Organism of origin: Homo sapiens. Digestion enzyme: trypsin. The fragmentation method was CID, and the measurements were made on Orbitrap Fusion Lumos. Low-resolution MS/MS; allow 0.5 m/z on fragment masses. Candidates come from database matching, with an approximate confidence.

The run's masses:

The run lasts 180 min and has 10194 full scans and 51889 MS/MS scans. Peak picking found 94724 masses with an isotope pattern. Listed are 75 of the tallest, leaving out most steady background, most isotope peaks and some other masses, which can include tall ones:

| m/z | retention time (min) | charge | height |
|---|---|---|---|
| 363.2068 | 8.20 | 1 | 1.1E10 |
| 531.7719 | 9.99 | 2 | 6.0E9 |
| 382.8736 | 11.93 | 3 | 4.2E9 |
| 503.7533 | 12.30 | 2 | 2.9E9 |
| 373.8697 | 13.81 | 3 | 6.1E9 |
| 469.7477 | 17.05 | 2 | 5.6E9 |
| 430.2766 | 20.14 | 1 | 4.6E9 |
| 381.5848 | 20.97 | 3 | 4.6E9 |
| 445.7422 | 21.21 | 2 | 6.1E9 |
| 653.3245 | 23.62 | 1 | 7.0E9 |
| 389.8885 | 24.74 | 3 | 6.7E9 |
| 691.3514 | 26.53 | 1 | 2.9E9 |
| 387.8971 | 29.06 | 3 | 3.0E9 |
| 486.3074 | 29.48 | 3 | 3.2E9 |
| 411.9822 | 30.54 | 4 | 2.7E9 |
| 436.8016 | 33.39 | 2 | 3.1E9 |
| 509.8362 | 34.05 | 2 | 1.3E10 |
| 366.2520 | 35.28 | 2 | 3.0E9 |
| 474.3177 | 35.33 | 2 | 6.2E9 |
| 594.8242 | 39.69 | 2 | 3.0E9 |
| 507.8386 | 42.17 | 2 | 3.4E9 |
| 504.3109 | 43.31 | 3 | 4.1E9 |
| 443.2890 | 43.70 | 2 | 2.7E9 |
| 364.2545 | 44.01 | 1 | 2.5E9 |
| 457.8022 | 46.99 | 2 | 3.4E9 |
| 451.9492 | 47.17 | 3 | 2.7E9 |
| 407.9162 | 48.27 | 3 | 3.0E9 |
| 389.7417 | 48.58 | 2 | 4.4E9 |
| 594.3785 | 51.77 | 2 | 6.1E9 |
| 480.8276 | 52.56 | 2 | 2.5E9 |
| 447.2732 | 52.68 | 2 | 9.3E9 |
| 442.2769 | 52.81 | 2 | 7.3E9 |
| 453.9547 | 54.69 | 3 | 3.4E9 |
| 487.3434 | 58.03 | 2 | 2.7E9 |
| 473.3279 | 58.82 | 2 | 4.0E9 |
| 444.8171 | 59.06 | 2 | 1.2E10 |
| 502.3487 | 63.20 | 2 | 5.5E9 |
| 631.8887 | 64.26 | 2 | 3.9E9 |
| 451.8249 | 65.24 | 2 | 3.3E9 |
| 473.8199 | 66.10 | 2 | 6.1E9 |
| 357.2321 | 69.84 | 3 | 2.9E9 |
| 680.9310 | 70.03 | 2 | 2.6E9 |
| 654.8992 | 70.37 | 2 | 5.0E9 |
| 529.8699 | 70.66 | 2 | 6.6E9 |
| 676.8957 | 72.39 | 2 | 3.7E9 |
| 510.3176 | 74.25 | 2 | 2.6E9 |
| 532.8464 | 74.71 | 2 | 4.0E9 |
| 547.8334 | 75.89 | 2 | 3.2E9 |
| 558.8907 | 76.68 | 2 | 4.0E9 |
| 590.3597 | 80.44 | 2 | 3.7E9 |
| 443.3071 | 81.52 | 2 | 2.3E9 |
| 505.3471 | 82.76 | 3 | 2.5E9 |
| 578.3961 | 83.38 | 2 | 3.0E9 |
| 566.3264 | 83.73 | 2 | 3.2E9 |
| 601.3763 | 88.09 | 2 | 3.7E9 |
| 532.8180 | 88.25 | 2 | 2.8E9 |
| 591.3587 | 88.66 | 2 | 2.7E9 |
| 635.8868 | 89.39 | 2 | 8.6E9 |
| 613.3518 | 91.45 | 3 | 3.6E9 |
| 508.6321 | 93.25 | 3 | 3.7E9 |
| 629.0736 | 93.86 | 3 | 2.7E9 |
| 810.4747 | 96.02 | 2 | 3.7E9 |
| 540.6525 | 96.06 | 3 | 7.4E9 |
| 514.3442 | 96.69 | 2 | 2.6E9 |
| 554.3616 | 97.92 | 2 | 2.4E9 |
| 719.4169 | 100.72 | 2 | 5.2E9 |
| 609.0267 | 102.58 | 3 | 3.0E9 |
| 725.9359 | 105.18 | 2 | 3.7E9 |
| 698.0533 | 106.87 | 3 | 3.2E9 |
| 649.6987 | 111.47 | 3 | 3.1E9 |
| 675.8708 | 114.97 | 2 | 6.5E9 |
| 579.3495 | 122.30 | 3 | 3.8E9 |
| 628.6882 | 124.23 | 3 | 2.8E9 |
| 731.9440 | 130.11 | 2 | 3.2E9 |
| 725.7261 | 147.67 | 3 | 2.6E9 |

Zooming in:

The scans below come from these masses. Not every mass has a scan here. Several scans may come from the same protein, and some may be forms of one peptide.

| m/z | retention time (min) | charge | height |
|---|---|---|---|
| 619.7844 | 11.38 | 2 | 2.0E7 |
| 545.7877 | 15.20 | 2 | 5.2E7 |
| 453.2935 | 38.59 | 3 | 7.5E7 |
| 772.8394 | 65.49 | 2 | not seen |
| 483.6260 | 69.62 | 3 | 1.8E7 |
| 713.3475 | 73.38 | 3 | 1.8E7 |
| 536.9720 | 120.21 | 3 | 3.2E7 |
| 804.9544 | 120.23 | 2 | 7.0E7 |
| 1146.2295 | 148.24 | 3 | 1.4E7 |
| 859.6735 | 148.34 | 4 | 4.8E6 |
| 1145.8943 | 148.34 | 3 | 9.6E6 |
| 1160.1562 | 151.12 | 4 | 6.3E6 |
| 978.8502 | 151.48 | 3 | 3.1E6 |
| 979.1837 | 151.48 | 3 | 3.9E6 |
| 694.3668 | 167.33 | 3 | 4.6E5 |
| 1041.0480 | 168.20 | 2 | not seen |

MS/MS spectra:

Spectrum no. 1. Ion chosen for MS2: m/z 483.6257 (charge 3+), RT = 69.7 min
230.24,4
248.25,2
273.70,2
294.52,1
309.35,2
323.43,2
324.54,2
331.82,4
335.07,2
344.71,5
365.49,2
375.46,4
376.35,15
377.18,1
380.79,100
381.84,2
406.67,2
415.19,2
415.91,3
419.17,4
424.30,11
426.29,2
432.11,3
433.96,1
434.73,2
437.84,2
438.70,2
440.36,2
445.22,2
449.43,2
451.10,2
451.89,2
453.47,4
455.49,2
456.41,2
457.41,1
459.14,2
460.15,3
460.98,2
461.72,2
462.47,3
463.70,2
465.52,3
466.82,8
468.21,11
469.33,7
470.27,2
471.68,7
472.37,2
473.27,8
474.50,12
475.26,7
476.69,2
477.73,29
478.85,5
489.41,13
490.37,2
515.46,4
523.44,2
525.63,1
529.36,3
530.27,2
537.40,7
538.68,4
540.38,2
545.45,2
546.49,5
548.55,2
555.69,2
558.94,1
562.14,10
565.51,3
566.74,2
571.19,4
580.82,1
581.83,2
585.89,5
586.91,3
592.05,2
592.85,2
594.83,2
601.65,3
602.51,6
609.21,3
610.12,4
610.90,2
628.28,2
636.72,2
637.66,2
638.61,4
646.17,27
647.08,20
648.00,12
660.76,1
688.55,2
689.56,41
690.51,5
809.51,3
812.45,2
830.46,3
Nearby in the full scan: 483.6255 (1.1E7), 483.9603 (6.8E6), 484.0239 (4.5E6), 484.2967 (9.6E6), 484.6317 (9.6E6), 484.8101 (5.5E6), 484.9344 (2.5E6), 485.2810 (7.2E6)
Assigned peaks:
b4^2	380.79
y4	689.56
precursor-H2O^3	477.73
y1	376.35
y2	489.41
b5^2	424.30
b7^2	537.40
y3	602.51
y4 13C	690.51
y2 13C	490.37
y1 13C	377.18
Sequence: [TMT6plex]-RC[Carbamidomethyl]VDSLLK[TMT6plex]
Estimated confidence: fairly high
Close rivals: none in contention

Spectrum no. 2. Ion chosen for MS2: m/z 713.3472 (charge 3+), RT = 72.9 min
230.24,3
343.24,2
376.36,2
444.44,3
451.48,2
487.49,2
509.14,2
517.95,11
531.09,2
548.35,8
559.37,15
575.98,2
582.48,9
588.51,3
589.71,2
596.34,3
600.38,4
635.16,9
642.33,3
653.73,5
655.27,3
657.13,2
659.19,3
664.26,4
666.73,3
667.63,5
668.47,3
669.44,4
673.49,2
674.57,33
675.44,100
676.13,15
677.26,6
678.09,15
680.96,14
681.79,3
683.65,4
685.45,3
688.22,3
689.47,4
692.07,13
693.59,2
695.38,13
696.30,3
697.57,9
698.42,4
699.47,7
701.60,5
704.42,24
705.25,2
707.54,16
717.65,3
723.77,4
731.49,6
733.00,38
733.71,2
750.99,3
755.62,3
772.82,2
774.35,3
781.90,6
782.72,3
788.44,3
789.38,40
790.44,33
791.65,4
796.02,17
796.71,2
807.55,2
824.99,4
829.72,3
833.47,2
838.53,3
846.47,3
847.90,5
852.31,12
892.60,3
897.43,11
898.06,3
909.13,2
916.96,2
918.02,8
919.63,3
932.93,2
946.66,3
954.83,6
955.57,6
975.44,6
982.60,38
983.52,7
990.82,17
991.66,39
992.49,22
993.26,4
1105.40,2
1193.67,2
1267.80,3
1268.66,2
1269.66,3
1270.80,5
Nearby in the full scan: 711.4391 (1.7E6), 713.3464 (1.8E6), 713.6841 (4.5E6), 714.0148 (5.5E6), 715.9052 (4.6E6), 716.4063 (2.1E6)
Assigned peaks:
y9^2	675.44
b5	789.38
y10^2	733.00
b13^2	982.60
b4	674.57
b10^2	796.02
precursor-H2O^3	707.54
b3	559.37
b11^2	852.31
y13^2	897.43
y6^2	517.95
y7^2	582.48
y4	548.35
b12^2	918.02
b7	975.44
b6	846.47
b2	444.44
Sequence: [TMT6plex]-DVDDDGEEK[TMT6plex]ELMER
Estimated confidence: high
Close rivals: none in contention

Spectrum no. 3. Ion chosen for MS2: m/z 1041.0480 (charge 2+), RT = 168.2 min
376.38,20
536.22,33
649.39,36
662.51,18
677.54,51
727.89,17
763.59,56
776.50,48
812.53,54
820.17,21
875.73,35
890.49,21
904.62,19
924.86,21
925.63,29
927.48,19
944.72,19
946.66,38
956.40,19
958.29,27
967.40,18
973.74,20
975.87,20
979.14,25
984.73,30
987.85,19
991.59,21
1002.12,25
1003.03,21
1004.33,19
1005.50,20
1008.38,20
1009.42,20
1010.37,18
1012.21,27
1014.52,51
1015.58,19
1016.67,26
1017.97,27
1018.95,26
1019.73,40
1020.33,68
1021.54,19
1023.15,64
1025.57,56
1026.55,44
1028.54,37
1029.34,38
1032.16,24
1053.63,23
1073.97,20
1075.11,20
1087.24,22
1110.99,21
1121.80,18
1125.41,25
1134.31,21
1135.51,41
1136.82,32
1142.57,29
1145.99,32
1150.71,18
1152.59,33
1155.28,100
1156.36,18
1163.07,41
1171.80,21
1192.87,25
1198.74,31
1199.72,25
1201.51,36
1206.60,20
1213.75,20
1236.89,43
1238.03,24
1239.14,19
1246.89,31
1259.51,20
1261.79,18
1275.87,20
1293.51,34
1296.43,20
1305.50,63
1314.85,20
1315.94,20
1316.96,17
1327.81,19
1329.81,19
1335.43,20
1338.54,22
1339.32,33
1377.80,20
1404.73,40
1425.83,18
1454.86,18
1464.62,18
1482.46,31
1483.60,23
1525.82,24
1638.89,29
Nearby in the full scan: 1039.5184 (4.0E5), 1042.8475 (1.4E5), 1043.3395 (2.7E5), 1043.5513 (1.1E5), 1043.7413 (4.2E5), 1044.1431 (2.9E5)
Assigned peaks:
b13	1305.50
y3	677.54
y4	776.50
b11	1135.51
b14	1404.73
y6	946.66
y5	875.73
y16^2	984.73
y8	1192.87
precursor-H2O^2	1032.16
y10	1377.80
y1	376.38
b12	1206.60
Sequence: [Acetyl]-ADFGISAGQFVAVVWDK[TMT6plex]
Estimated confidence: high
Close rivals: none in contention

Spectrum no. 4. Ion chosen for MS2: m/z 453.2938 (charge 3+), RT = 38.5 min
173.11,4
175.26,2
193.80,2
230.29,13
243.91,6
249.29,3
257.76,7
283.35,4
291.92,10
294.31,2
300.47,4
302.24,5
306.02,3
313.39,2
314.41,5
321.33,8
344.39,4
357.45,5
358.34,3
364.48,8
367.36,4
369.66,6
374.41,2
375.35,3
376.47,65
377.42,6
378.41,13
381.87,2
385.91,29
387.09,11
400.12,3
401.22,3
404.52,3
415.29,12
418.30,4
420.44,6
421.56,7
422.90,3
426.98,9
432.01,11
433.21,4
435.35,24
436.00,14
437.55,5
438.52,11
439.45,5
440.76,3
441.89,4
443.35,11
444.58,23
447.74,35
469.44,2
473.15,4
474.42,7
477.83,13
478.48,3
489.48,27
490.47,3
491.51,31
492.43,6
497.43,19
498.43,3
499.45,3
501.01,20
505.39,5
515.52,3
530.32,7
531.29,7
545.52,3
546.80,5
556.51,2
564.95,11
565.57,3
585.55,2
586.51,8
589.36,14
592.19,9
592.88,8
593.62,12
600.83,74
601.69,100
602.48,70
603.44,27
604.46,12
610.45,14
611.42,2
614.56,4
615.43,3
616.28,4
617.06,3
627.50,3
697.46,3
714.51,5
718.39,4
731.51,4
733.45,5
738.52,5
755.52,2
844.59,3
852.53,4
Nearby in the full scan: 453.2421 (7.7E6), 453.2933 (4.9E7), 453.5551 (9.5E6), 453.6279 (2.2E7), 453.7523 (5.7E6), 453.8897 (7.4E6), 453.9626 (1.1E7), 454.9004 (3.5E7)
Assigned peaks:
y1	376.47
precursor-H2O^3	447.74
y2	489.48
b5^2	435.35
b2-NH3	497.43
b3-NH3	610.45
b4^2	378.41
y1 13C	377.42
y4	731.51
b2-NH3 13C	498.43
b3	627.50
y2 13C	490.47
y5	844.59
b4	755.52
b3-NH3 13C	611.42
y3-H2O	585.55
Sequence: [TMT6plex]-RQIQNIK[TMT6plex]
Estimated confidence: high
Close rivals: none in contention

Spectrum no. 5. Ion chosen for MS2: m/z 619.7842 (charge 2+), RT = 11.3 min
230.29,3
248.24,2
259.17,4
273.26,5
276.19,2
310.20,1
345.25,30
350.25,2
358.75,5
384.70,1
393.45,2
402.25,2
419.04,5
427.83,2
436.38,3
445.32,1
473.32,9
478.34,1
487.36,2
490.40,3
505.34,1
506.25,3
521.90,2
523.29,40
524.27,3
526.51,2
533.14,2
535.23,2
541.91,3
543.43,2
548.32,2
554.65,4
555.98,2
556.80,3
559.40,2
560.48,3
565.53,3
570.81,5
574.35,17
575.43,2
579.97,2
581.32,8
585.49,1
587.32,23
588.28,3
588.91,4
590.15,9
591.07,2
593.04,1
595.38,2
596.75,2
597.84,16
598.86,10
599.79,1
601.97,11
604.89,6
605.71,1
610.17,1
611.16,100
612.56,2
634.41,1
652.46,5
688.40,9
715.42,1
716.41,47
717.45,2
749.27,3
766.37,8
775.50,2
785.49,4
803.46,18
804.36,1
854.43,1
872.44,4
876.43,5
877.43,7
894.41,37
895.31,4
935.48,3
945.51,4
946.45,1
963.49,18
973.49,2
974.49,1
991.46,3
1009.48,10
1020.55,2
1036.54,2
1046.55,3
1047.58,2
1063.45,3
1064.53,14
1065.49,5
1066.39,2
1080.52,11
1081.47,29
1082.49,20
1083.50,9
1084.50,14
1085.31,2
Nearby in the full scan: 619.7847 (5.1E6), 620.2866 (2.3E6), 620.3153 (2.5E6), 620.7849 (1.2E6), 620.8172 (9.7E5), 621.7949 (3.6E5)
Assigned peaks:
precursor-H2O^2	611.16
b4	716.41
y4	523.29
y7	894.41
b1	345.25
b3	587.32
b5	803.46
b6	963.49
b7	1064.53
a4	688.40
b2	473.32
y6	766.37
y7-NH3	877.43
y7-H2O	876.43
b7 13C	1065.49
y5	652.46
b5-H2O	785.49
y7 13C	895.31
b6-H2O	945.51
y2-NH3	259.17
a6	935.48
y6-NH3	749.27
b3 13C	588.28
y4-NH3	506.25
y4 13C	524.27
b7-H2O	1046.55
y3	436.38
a7	1036.54
a3	559.40
b4 13C	717.45
b5 13C	804.36
Sequence: [TMT6plex]-DQNESC[Carbamidomethyl]TR
Estimated confidence: high
Close rivals: none in contention

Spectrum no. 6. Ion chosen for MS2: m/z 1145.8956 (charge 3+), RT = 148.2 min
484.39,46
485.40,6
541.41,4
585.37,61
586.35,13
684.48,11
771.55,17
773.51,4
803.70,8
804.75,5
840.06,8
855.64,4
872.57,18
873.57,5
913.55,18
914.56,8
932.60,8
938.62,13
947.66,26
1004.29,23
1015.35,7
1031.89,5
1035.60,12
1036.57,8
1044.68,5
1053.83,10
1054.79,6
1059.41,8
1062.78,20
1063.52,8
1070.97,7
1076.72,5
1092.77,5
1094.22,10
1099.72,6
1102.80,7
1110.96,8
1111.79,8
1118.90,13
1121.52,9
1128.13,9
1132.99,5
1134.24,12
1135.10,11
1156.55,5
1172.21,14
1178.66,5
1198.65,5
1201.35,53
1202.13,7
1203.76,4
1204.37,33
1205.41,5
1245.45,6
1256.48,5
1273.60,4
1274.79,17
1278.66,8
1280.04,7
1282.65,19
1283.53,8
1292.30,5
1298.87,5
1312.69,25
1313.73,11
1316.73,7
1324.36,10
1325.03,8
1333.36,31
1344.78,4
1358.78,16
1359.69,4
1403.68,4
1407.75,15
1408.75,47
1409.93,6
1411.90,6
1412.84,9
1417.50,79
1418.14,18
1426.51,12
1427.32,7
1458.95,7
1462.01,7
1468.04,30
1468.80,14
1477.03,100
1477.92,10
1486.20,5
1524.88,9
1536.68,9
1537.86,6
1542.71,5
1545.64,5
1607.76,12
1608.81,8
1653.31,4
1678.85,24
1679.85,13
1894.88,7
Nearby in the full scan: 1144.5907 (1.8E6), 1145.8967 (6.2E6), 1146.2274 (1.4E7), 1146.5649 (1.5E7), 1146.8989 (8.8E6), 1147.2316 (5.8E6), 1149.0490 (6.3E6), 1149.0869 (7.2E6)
Assigned peaks:
b24^2	1477.03
b23-H2O^2	1417.50
y5	585.37
b19^2	1201.35
y4	484.39
b21^2	1333.36
b24-H2O^2	1468.04
b15^2	947.66
y11	1312.69
b13	1678.85
b16-H2O^2	1004.29
b17^2	1062.78
b20^2	1282.65
y8	872.57
y7	771.55
b10	1407.75
b15-H2O^2	938.62
b13 13C	1679.85
y5 13C	586.35
b12	1607.76
y9	1035.60
b23^2	1426.51
y11 13C	1313.73
y6	684.48
b21-H2O^2	1324.36
b17-H2O^2	1053.83
b11	1536.68
y13-H2O	1524.88
b6	932.60
y9 13C	1036.57
b7	1063.52
b12 13C	1608.81
b9	1278.66
y12	1411.90
y4 13C	485.40
y10	1198.65
y8 13C	873.57
y13	1542.71
b20-H2O^2	1273.60
y8-NH3	855.64
Sequence: [TMT6plex]-NQAFIEMNTEEAANTMVNYYTSVTPVLR
Estimated confidence: high
Close rivals: none in contention

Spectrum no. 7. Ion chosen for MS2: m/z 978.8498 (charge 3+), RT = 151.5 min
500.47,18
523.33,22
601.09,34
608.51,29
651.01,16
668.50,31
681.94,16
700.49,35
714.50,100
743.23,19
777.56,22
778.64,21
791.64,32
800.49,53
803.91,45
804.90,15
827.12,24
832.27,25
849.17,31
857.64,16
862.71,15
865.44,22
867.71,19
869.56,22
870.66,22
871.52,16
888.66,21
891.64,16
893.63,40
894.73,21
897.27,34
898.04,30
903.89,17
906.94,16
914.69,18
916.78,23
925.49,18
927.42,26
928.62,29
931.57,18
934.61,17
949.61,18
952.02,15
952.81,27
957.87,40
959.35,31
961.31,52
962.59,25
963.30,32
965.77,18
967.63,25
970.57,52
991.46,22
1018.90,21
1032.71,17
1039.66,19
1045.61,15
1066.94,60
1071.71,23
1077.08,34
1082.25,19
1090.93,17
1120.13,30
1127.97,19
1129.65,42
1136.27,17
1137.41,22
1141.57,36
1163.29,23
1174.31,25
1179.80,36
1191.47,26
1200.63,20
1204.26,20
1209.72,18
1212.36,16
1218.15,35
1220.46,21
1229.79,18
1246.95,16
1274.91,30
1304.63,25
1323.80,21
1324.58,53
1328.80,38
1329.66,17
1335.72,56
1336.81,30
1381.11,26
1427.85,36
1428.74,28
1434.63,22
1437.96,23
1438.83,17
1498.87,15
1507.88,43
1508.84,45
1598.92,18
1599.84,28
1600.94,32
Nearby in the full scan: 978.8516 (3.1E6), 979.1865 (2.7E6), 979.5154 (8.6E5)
Assigned peaks:
y11	1335.72
b5 or b13^2	800.49
b22^2	1324.58
y13 13C	1508.84
y14^2	803.91
y13	1507.88
b8	1129.65
b10	1328.80
b11	1427.85
b20^2	1218.15
b13 13C	1600.94
b13-H2O^2	791.64
b14^2	849.17
y11^2	668.50
y11 13C	1336.81
b21^2	1274.91
b13	1599.84
b11 13C	1428.74
y6	777.56
b6-H2O	869.56
b9	1200.63
b12^2	743.23
y4	500.47
b16^2	949.61
b10 13C	1329.66
y16^2	903.89
Sequence: [TMT6plex]-LDNDISLEAQVGDPNSFLNYLVLR
Estimated confidence: fairly high
Close rivals: none in contention

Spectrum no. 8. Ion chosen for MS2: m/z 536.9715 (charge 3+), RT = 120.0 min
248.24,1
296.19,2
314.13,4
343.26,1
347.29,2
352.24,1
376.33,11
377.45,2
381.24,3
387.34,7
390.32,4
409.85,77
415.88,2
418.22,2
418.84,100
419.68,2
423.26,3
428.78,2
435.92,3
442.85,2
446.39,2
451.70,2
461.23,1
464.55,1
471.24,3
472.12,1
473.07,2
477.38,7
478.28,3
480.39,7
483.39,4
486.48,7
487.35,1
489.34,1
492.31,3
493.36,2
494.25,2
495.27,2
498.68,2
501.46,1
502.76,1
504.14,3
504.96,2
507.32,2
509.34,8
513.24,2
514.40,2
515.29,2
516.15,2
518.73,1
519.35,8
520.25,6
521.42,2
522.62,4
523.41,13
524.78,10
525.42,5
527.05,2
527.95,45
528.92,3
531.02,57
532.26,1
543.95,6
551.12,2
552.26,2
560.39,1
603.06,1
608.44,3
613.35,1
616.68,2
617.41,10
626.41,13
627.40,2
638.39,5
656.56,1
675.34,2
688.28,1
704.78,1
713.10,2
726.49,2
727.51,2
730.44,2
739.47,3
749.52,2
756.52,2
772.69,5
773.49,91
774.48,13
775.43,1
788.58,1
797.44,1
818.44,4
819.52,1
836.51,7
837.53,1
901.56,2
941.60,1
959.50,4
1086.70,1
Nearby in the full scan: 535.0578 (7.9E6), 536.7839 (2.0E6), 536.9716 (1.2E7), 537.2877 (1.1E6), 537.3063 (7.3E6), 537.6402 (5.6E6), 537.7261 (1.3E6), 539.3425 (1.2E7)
Assigned peaks:
y5^2	418.84
b5	773.49
y5-H2O^2	409.85
precursor-H2O^3	531.02
b5 13C	774.48
y2	523.41
b4	626.41
y1	376.33
b9^2	617.41
b7^2	486.48
y5	836.51
b5^2	387.34
b8^2	543.95
y3	638.39
y6^2	492.31
y4	739.47
b6^2	435.92
y1 13C	377.45
b4 13C	627.40
y5 13C	837.53
Sequence: [TMT6plex]-APDLFPTDFK[TMT6plex]
Estimated confidence: high
Close rivals: none in contention

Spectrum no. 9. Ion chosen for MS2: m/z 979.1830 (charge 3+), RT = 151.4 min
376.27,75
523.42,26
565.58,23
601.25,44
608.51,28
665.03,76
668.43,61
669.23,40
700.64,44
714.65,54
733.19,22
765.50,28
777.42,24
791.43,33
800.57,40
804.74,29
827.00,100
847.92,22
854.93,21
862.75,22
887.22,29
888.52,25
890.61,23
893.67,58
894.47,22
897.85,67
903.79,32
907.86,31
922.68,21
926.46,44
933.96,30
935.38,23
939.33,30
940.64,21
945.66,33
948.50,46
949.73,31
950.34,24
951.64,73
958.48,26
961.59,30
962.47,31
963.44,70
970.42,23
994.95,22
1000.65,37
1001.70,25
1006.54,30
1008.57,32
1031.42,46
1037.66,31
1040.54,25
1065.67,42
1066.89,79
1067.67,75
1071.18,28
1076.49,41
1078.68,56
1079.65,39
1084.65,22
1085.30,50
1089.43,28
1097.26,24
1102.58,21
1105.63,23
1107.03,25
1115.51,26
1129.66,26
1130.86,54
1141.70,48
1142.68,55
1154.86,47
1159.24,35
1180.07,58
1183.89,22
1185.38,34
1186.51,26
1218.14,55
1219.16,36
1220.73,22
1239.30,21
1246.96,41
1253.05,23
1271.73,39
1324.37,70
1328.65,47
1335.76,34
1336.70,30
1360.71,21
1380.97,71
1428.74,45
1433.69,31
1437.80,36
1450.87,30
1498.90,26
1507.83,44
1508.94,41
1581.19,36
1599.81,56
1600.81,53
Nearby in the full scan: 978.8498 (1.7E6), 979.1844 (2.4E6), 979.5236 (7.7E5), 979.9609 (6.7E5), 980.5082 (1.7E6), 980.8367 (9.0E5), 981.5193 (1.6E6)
Assigned peaks:
b23^2	1380.97
b22^2	1324.37
b13	1599.81
b20^2	1218.14
b13 13C	1600.81
b10	1328.65
y13	1507.83
y13 13C	1508.94
b13^2 or b5	800.57
b7	1000.65
y11	1335.76
y16^2	903.79
y8	1037.66
y12	1450.87
y11 13C	1336.70
b8	1129.66
b7 13C	1001.70
y6	777.42
y7	890.61
y10-H2O	1220.73
y22^2	1239.30
b16-H2O^2	940.64
Sequence: [TMT6plex]-LDNDISLEAQVGDPNSFLNYLVLR selected as M+1
Estimated confidence: high
Close rivals: none in contention

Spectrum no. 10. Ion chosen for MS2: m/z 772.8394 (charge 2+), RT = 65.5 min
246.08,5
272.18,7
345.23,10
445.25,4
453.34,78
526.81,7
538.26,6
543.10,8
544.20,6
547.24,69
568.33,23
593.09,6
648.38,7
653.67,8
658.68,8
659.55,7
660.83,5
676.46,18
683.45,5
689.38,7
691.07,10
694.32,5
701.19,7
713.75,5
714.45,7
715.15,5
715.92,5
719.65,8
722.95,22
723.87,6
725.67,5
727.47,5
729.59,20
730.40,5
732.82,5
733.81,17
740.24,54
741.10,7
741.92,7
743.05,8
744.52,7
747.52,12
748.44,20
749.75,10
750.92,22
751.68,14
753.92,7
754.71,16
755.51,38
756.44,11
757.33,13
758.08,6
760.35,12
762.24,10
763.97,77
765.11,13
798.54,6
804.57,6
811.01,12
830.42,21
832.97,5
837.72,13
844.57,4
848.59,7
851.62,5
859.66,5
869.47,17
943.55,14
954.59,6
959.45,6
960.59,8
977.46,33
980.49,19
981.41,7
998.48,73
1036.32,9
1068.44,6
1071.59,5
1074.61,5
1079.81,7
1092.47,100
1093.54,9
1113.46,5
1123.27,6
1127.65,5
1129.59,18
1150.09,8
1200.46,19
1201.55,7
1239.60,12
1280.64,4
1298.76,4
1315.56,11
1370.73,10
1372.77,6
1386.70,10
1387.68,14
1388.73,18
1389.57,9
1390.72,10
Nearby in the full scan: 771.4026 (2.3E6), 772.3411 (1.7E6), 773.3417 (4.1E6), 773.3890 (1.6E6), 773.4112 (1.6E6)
Assigned peaks:
b8	1092.47
y3	453.34
precursor-H2O^2	763.97
y8	998.48
b3	547.24
b7	977.46
y4	568.33
b6-H2O	830.42
y10	1200.46
y8-H2O	980.49
b4	676.46
y7	869.47
b5	747.52
b9	1239.60
b10	1370.73
b1	345.23
b8 13C	1093.54
a4	648.38
y10 13C	1201.55
y6	798.54
b7-H2O	959.45
y9	1113.46
b8-H2O	1074.61
Sequence: [TMT6plex]-DSDEATEDFMR
Estimated confidence: high
Close rivals: none in contention

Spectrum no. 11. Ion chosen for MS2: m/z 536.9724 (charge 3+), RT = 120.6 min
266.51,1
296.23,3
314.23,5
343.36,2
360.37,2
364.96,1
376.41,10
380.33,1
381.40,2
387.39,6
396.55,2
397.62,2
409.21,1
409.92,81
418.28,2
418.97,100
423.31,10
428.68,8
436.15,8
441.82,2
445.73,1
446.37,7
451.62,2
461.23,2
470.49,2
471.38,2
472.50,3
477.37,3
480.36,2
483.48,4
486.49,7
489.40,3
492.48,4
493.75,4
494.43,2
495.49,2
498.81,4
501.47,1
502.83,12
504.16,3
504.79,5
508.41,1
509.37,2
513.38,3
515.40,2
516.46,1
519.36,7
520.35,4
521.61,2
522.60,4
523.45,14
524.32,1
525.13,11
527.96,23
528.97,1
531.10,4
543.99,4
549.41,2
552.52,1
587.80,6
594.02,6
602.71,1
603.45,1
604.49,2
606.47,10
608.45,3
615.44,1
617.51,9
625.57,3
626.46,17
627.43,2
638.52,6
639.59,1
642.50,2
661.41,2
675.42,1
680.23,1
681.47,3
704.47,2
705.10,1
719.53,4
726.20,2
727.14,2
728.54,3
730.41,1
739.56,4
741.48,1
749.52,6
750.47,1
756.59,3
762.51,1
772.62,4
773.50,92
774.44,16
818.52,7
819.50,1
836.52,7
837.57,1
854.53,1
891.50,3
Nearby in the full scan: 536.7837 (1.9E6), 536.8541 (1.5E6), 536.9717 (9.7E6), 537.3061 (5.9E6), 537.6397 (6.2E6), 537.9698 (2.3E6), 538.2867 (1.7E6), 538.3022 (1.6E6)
The same precursor as scan 8. The peaks in common include that scan's b9^2, y1, y2, y3, y4, y5, y5^2 and y6^2.
Assigned peaks:
y5^2	418.97
b5	773.50
y5-H2O^2	409.92
b4	626.46
b5 13C	774.44
y2	523.45
y1	376.41
y8^2	606.47
b9^2	617.51
y5	836.52
y3	638.52
y4	739.56
y6^2	492.48
b3	513.38
b4 13C	627.43
y3 13C	639.59
y2 13C	524.32
y5 13C	837.57
Sequence: [TMT6plex]-APDLFPTDFK[TMT6plex]
Estimated confidence: high
Close rivals: none in contention

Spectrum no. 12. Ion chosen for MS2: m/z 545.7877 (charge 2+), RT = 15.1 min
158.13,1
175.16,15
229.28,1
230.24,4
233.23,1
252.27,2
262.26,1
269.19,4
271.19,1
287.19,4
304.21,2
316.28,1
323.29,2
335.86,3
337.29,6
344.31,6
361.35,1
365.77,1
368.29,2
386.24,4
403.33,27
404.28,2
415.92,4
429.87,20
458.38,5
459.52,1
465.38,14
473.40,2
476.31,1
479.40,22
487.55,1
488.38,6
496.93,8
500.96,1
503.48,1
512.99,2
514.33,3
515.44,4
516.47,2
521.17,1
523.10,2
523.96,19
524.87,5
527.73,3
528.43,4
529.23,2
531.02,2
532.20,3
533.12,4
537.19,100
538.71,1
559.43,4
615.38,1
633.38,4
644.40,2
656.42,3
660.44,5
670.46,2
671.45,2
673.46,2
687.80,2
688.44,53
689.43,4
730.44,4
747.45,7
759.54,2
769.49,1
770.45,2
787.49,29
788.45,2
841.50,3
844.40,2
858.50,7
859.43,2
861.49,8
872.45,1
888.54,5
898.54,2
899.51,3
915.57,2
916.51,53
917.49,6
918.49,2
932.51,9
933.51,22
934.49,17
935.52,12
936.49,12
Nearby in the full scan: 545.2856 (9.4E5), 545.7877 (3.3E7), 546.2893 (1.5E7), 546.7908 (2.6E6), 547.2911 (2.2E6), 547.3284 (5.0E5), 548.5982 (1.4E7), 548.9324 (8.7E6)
Assigned peaks:
precursor-H2O^2	537.19
b4	688.44
b6	916.51
b5	787.49
y3	403.33
y1	175.16
y6	747.45
b1	344.31
b6 13C	917.49
b2	458.38
a4	660.44
a6	888.54
b3	559.43
y3-NH3	386.24
y6-NH3	730.44
y5	633.38
y2-NH3	287.19
b4 13C	689.43
y4-H2O	514.33
b6-NH3	899.51
b4-H2O	670.46
b5 13C	788.45
y3 13C	404.28
b2 13C	459.52
Sequence: [TMT6plex]-NNTEVER
Estimated confidence: high
Close rivals: none in contention

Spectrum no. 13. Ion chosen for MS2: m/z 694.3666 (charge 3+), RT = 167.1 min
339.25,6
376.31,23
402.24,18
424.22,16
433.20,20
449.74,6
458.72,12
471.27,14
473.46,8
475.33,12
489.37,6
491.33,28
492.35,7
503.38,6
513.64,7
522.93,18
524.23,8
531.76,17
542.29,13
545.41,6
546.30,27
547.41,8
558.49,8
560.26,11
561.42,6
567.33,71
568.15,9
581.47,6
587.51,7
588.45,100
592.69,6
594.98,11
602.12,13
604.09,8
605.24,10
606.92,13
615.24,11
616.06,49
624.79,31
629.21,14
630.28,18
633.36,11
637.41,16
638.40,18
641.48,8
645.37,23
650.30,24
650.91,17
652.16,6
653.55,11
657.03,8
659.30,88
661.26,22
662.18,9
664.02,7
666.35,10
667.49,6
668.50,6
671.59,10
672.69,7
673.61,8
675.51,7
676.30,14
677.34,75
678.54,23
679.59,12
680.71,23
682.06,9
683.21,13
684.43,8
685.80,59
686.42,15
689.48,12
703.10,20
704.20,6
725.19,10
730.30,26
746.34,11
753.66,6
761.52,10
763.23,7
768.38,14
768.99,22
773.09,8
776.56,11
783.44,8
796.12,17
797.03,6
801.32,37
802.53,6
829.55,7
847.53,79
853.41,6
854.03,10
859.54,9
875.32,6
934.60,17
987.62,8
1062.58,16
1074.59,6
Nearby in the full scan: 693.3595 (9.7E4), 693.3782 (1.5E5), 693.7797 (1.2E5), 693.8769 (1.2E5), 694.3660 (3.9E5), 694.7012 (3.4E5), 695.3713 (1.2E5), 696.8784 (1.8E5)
The same neutral mass as scan 3, in a different charge state. Recurring here: scan 3's y1, y3 and y4.
Assigned peaks:
y3	677.34
y2	491.33
b5	546.30
y1	376.31
b4	433.20
b14^2	703.10
b15^2	796.12
y12^2	768.38
y10^2	689.48
b13^2	653.55
b6	633.36
y4	776.56
y11^2	725.19
b12^2	604.09
b5 13C	547.41
y2 13C	492.35
y3^2	339.25
Sequence: [Acetyl]-ADFGISAGQFVAVVWDK[TMT6plex]
Estimated confidence: high
Close rivals: none in contention

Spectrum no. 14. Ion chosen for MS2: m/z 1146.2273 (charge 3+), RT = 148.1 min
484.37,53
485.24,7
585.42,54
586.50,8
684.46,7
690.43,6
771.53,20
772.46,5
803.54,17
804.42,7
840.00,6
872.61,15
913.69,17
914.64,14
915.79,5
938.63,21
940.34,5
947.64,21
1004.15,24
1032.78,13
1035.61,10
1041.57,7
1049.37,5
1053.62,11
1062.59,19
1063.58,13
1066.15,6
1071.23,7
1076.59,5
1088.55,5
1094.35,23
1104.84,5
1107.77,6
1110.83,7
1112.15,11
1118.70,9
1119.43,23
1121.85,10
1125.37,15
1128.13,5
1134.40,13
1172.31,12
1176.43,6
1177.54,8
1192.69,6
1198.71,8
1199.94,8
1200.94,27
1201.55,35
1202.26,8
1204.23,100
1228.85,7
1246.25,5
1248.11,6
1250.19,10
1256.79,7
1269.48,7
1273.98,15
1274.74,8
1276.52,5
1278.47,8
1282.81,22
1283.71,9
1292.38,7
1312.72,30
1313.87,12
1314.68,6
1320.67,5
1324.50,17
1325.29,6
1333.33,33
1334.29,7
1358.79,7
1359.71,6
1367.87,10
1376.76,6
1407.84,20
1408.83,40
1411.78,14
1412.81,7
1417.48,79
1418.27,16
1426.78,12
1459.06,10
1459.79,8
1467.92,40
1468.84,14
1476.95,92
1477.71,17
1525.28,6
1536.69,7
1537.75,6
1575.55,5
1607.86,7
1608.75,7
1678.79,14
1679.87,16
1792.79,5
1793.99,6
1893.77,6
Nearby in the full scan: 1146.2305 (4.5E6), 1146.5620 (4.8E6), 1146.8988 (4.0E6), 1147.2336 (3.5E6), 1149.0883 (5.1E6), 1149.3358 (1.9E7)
Assigned peaks:
b24^2	1476.95
b23-H2O^2	1417.48
y5	585.42
y4	484.37
b24-H2O^2	1467.92
b19^2	1201.55
b21^2	1333.33
y11	1312.72
b16-H2O^2	1004.15
b18^2	1119.43
b20^2	1282.81
b15^2	947.64
b15-H2O^2	938.63
y7	771.53
b10	1407.84
b17^2	1062.59
b5	803.54
b13 13C	1679.87
y8	872.61
b13	1678.79
y12	1411.78
y11 13C	1313.87
b17-H2O^2	1053.62
b22-H2O^2	1367.87
y9	1035.61
y5 13C	586.50
y10	1198.71
b8	1177.54
y12 13C	1412.81
b12	1607.86
y4 13C	485.24
b12 13C	1608.75
b5 13C	804.42
y6	684.46
b11	1536.69
b4	690.43
b22^2	1376.76
b25^2	1525.28
y7 13C	772.46
b14	1792.79
Sequence: [TMT6plex]-NQAFIEMNTEEAANTMVNYYTSVTPVLR selected as M+1
Estimated confidence: fairly high
Close rivals: none in contention

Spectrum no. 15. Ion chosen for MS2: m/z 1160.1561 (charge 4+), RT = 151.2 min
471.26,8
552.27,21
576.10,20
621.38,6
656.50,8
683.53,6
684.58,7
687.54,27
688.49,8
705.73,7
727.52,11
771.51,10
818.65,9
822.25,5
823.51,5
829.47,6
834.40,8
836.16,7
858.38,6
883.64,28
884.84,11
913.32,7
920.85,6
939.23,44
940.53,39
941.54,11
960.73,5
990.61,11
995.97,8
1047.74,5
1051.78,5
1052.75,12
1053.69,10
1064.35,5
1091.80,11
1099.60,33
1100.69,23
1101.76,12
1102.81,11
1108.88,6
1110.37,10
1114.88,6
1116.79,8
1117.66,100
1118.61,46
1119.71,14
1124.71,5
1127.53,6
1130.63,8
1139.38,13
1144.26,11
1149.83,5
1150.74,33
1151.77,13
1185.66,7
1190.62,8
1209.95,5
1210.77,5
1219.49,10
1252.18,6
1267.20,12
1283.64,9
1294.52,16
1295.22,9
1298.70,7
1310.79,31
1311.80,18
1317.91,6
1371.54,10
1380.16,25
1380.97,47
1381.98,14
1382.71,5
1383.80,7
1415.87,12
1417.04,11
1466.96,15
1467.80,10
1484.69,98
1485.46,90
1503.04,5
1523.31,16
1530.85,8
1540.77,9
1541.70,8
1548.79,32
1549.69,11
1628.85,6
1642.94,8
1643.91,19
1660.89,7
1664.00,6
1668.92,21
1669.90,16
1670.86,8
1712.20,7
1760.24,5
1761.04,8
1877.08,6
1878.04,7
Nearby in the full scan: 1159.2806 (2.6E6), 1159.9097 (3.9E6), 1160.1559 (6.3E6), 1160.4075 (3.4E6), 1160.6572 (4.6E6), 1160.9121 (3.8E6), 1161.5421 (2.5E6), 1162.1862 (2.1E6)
Assigned peaks:
b14^2 or y14^2	939.23
y5	940.53
y7	1150.74
b7	1099.60
b22^2 or y22^2	1380.16
b7 13C	1100.69
y27^2	1668.92
y7^2	576.10
y12-NH3	1643.91
y7 13C	1151.77
y20^2	1267.20
y5 13C	941.54
b20^2	1295.22
y12-H2O	1642.94
b17^2	1116.79
y12	1660.89
b12-H2O	1628.85
Sequence: [TMT6plex]-LFYYIAVSLLPHETLLEIEN[Deamidated]AVESGRALLPILQWHK[TMT6plex] selected as M+2
Estimated confidence: low
Close rivals: none in contention

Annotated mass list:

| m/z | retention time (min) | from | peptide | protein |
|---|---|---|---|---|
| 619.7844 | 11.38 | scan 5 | [TMT6plex]-DQNESC[Carbamidomethyl]TR | RNF213 |
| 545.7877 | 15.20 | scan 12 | [TMT6plex]-NNTEVER | RNF213 |
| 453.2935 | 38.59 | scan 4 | [TMT6plex]-RQIQNIK[TMT6plex] | RCOR1 |
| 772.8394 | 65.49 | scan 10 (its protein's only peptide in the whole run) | [TMT6plex]-DSDEATEDFMR | PFKFB4 (rests on one peptide) |
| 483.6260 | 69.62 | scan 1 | [TMT6plex]-RC[Carbamidomethyl]VDSLLK[TMT6plex] | RNF213 |
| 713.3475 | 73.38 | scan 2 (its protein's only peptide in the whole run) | [TMT6plex]-DVDDDGEEK[TMT6plex]ELMER | ABCF1 (rests on one peptide) |
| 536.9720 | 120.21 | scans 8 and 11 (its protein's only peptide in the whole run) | [TMT6plex]-APDLFPTDFK[TMT6plex] | GTF2B (rests on one peptide) |
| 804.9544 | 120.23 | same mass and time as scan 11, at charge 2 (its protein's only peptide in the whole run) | [TMT6plex]-APDLFPTDFK[TMT6plex] | GTF2B (rests on one peptide) |
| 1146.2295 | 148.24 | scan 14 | [TMT6plex]-NQAFIEMNTEEAANTMVNYYTSVTPVLR selected as M+1 | PTBP1 |
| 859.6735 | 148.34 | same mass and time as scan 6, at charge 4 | [TMT6plex]-NQAFIEMNTEEAANTMVNYYTSVTPVLR | PTBP1 |
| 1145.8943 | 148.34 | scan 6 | [TMT6plex]-NQAFIEMNTEEAANTMVNYYTSVTPVLR | PTBP1 |
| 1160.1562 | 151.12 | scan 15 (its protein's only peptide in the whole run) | [TMT6plex]-LFYYIAVSLLPHETLLEIEN[Deamidated]AVESGRALLPILQWHK[TMT6plex] selected as M+2 (uncertain) | PDP1, if the peptide is right (rests on one peptide) |
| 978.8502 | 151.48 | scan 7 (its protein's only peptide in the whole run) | [TMT6plex]-LDNDISLEAQVGDPNSFLNYLVLR | PDP1 (rests on one peptide) |
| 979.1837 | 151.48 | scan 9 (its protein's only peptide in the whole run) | [TMT6plex]-LDNDISLEAQVGDPNSFLNYLVLR selected as M+1 | PDP1 (rests on one peptide) |
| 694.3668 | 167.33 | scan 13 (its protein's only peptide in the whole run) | [Acetyl]-ADFGISAGQFVAVVWDK[TMT6plex] | CIAPIN1 (rests on one peptide) |
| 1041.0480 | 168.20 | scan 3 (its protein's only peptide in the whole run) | [Acetyl]-ADFGISAGQFVAVVWDK[TMT6plex] | CIAPIN1 (rests on one peptide) |

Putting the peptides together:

- Scans 1, 5 and 12: 3 peptides of E3 ubiquitin-protein ligase RNF213 (RNF213, Q63HN8). These scans cover residues 1155-1162, 1602-1608 and 3549-3556 of its 5207 residues.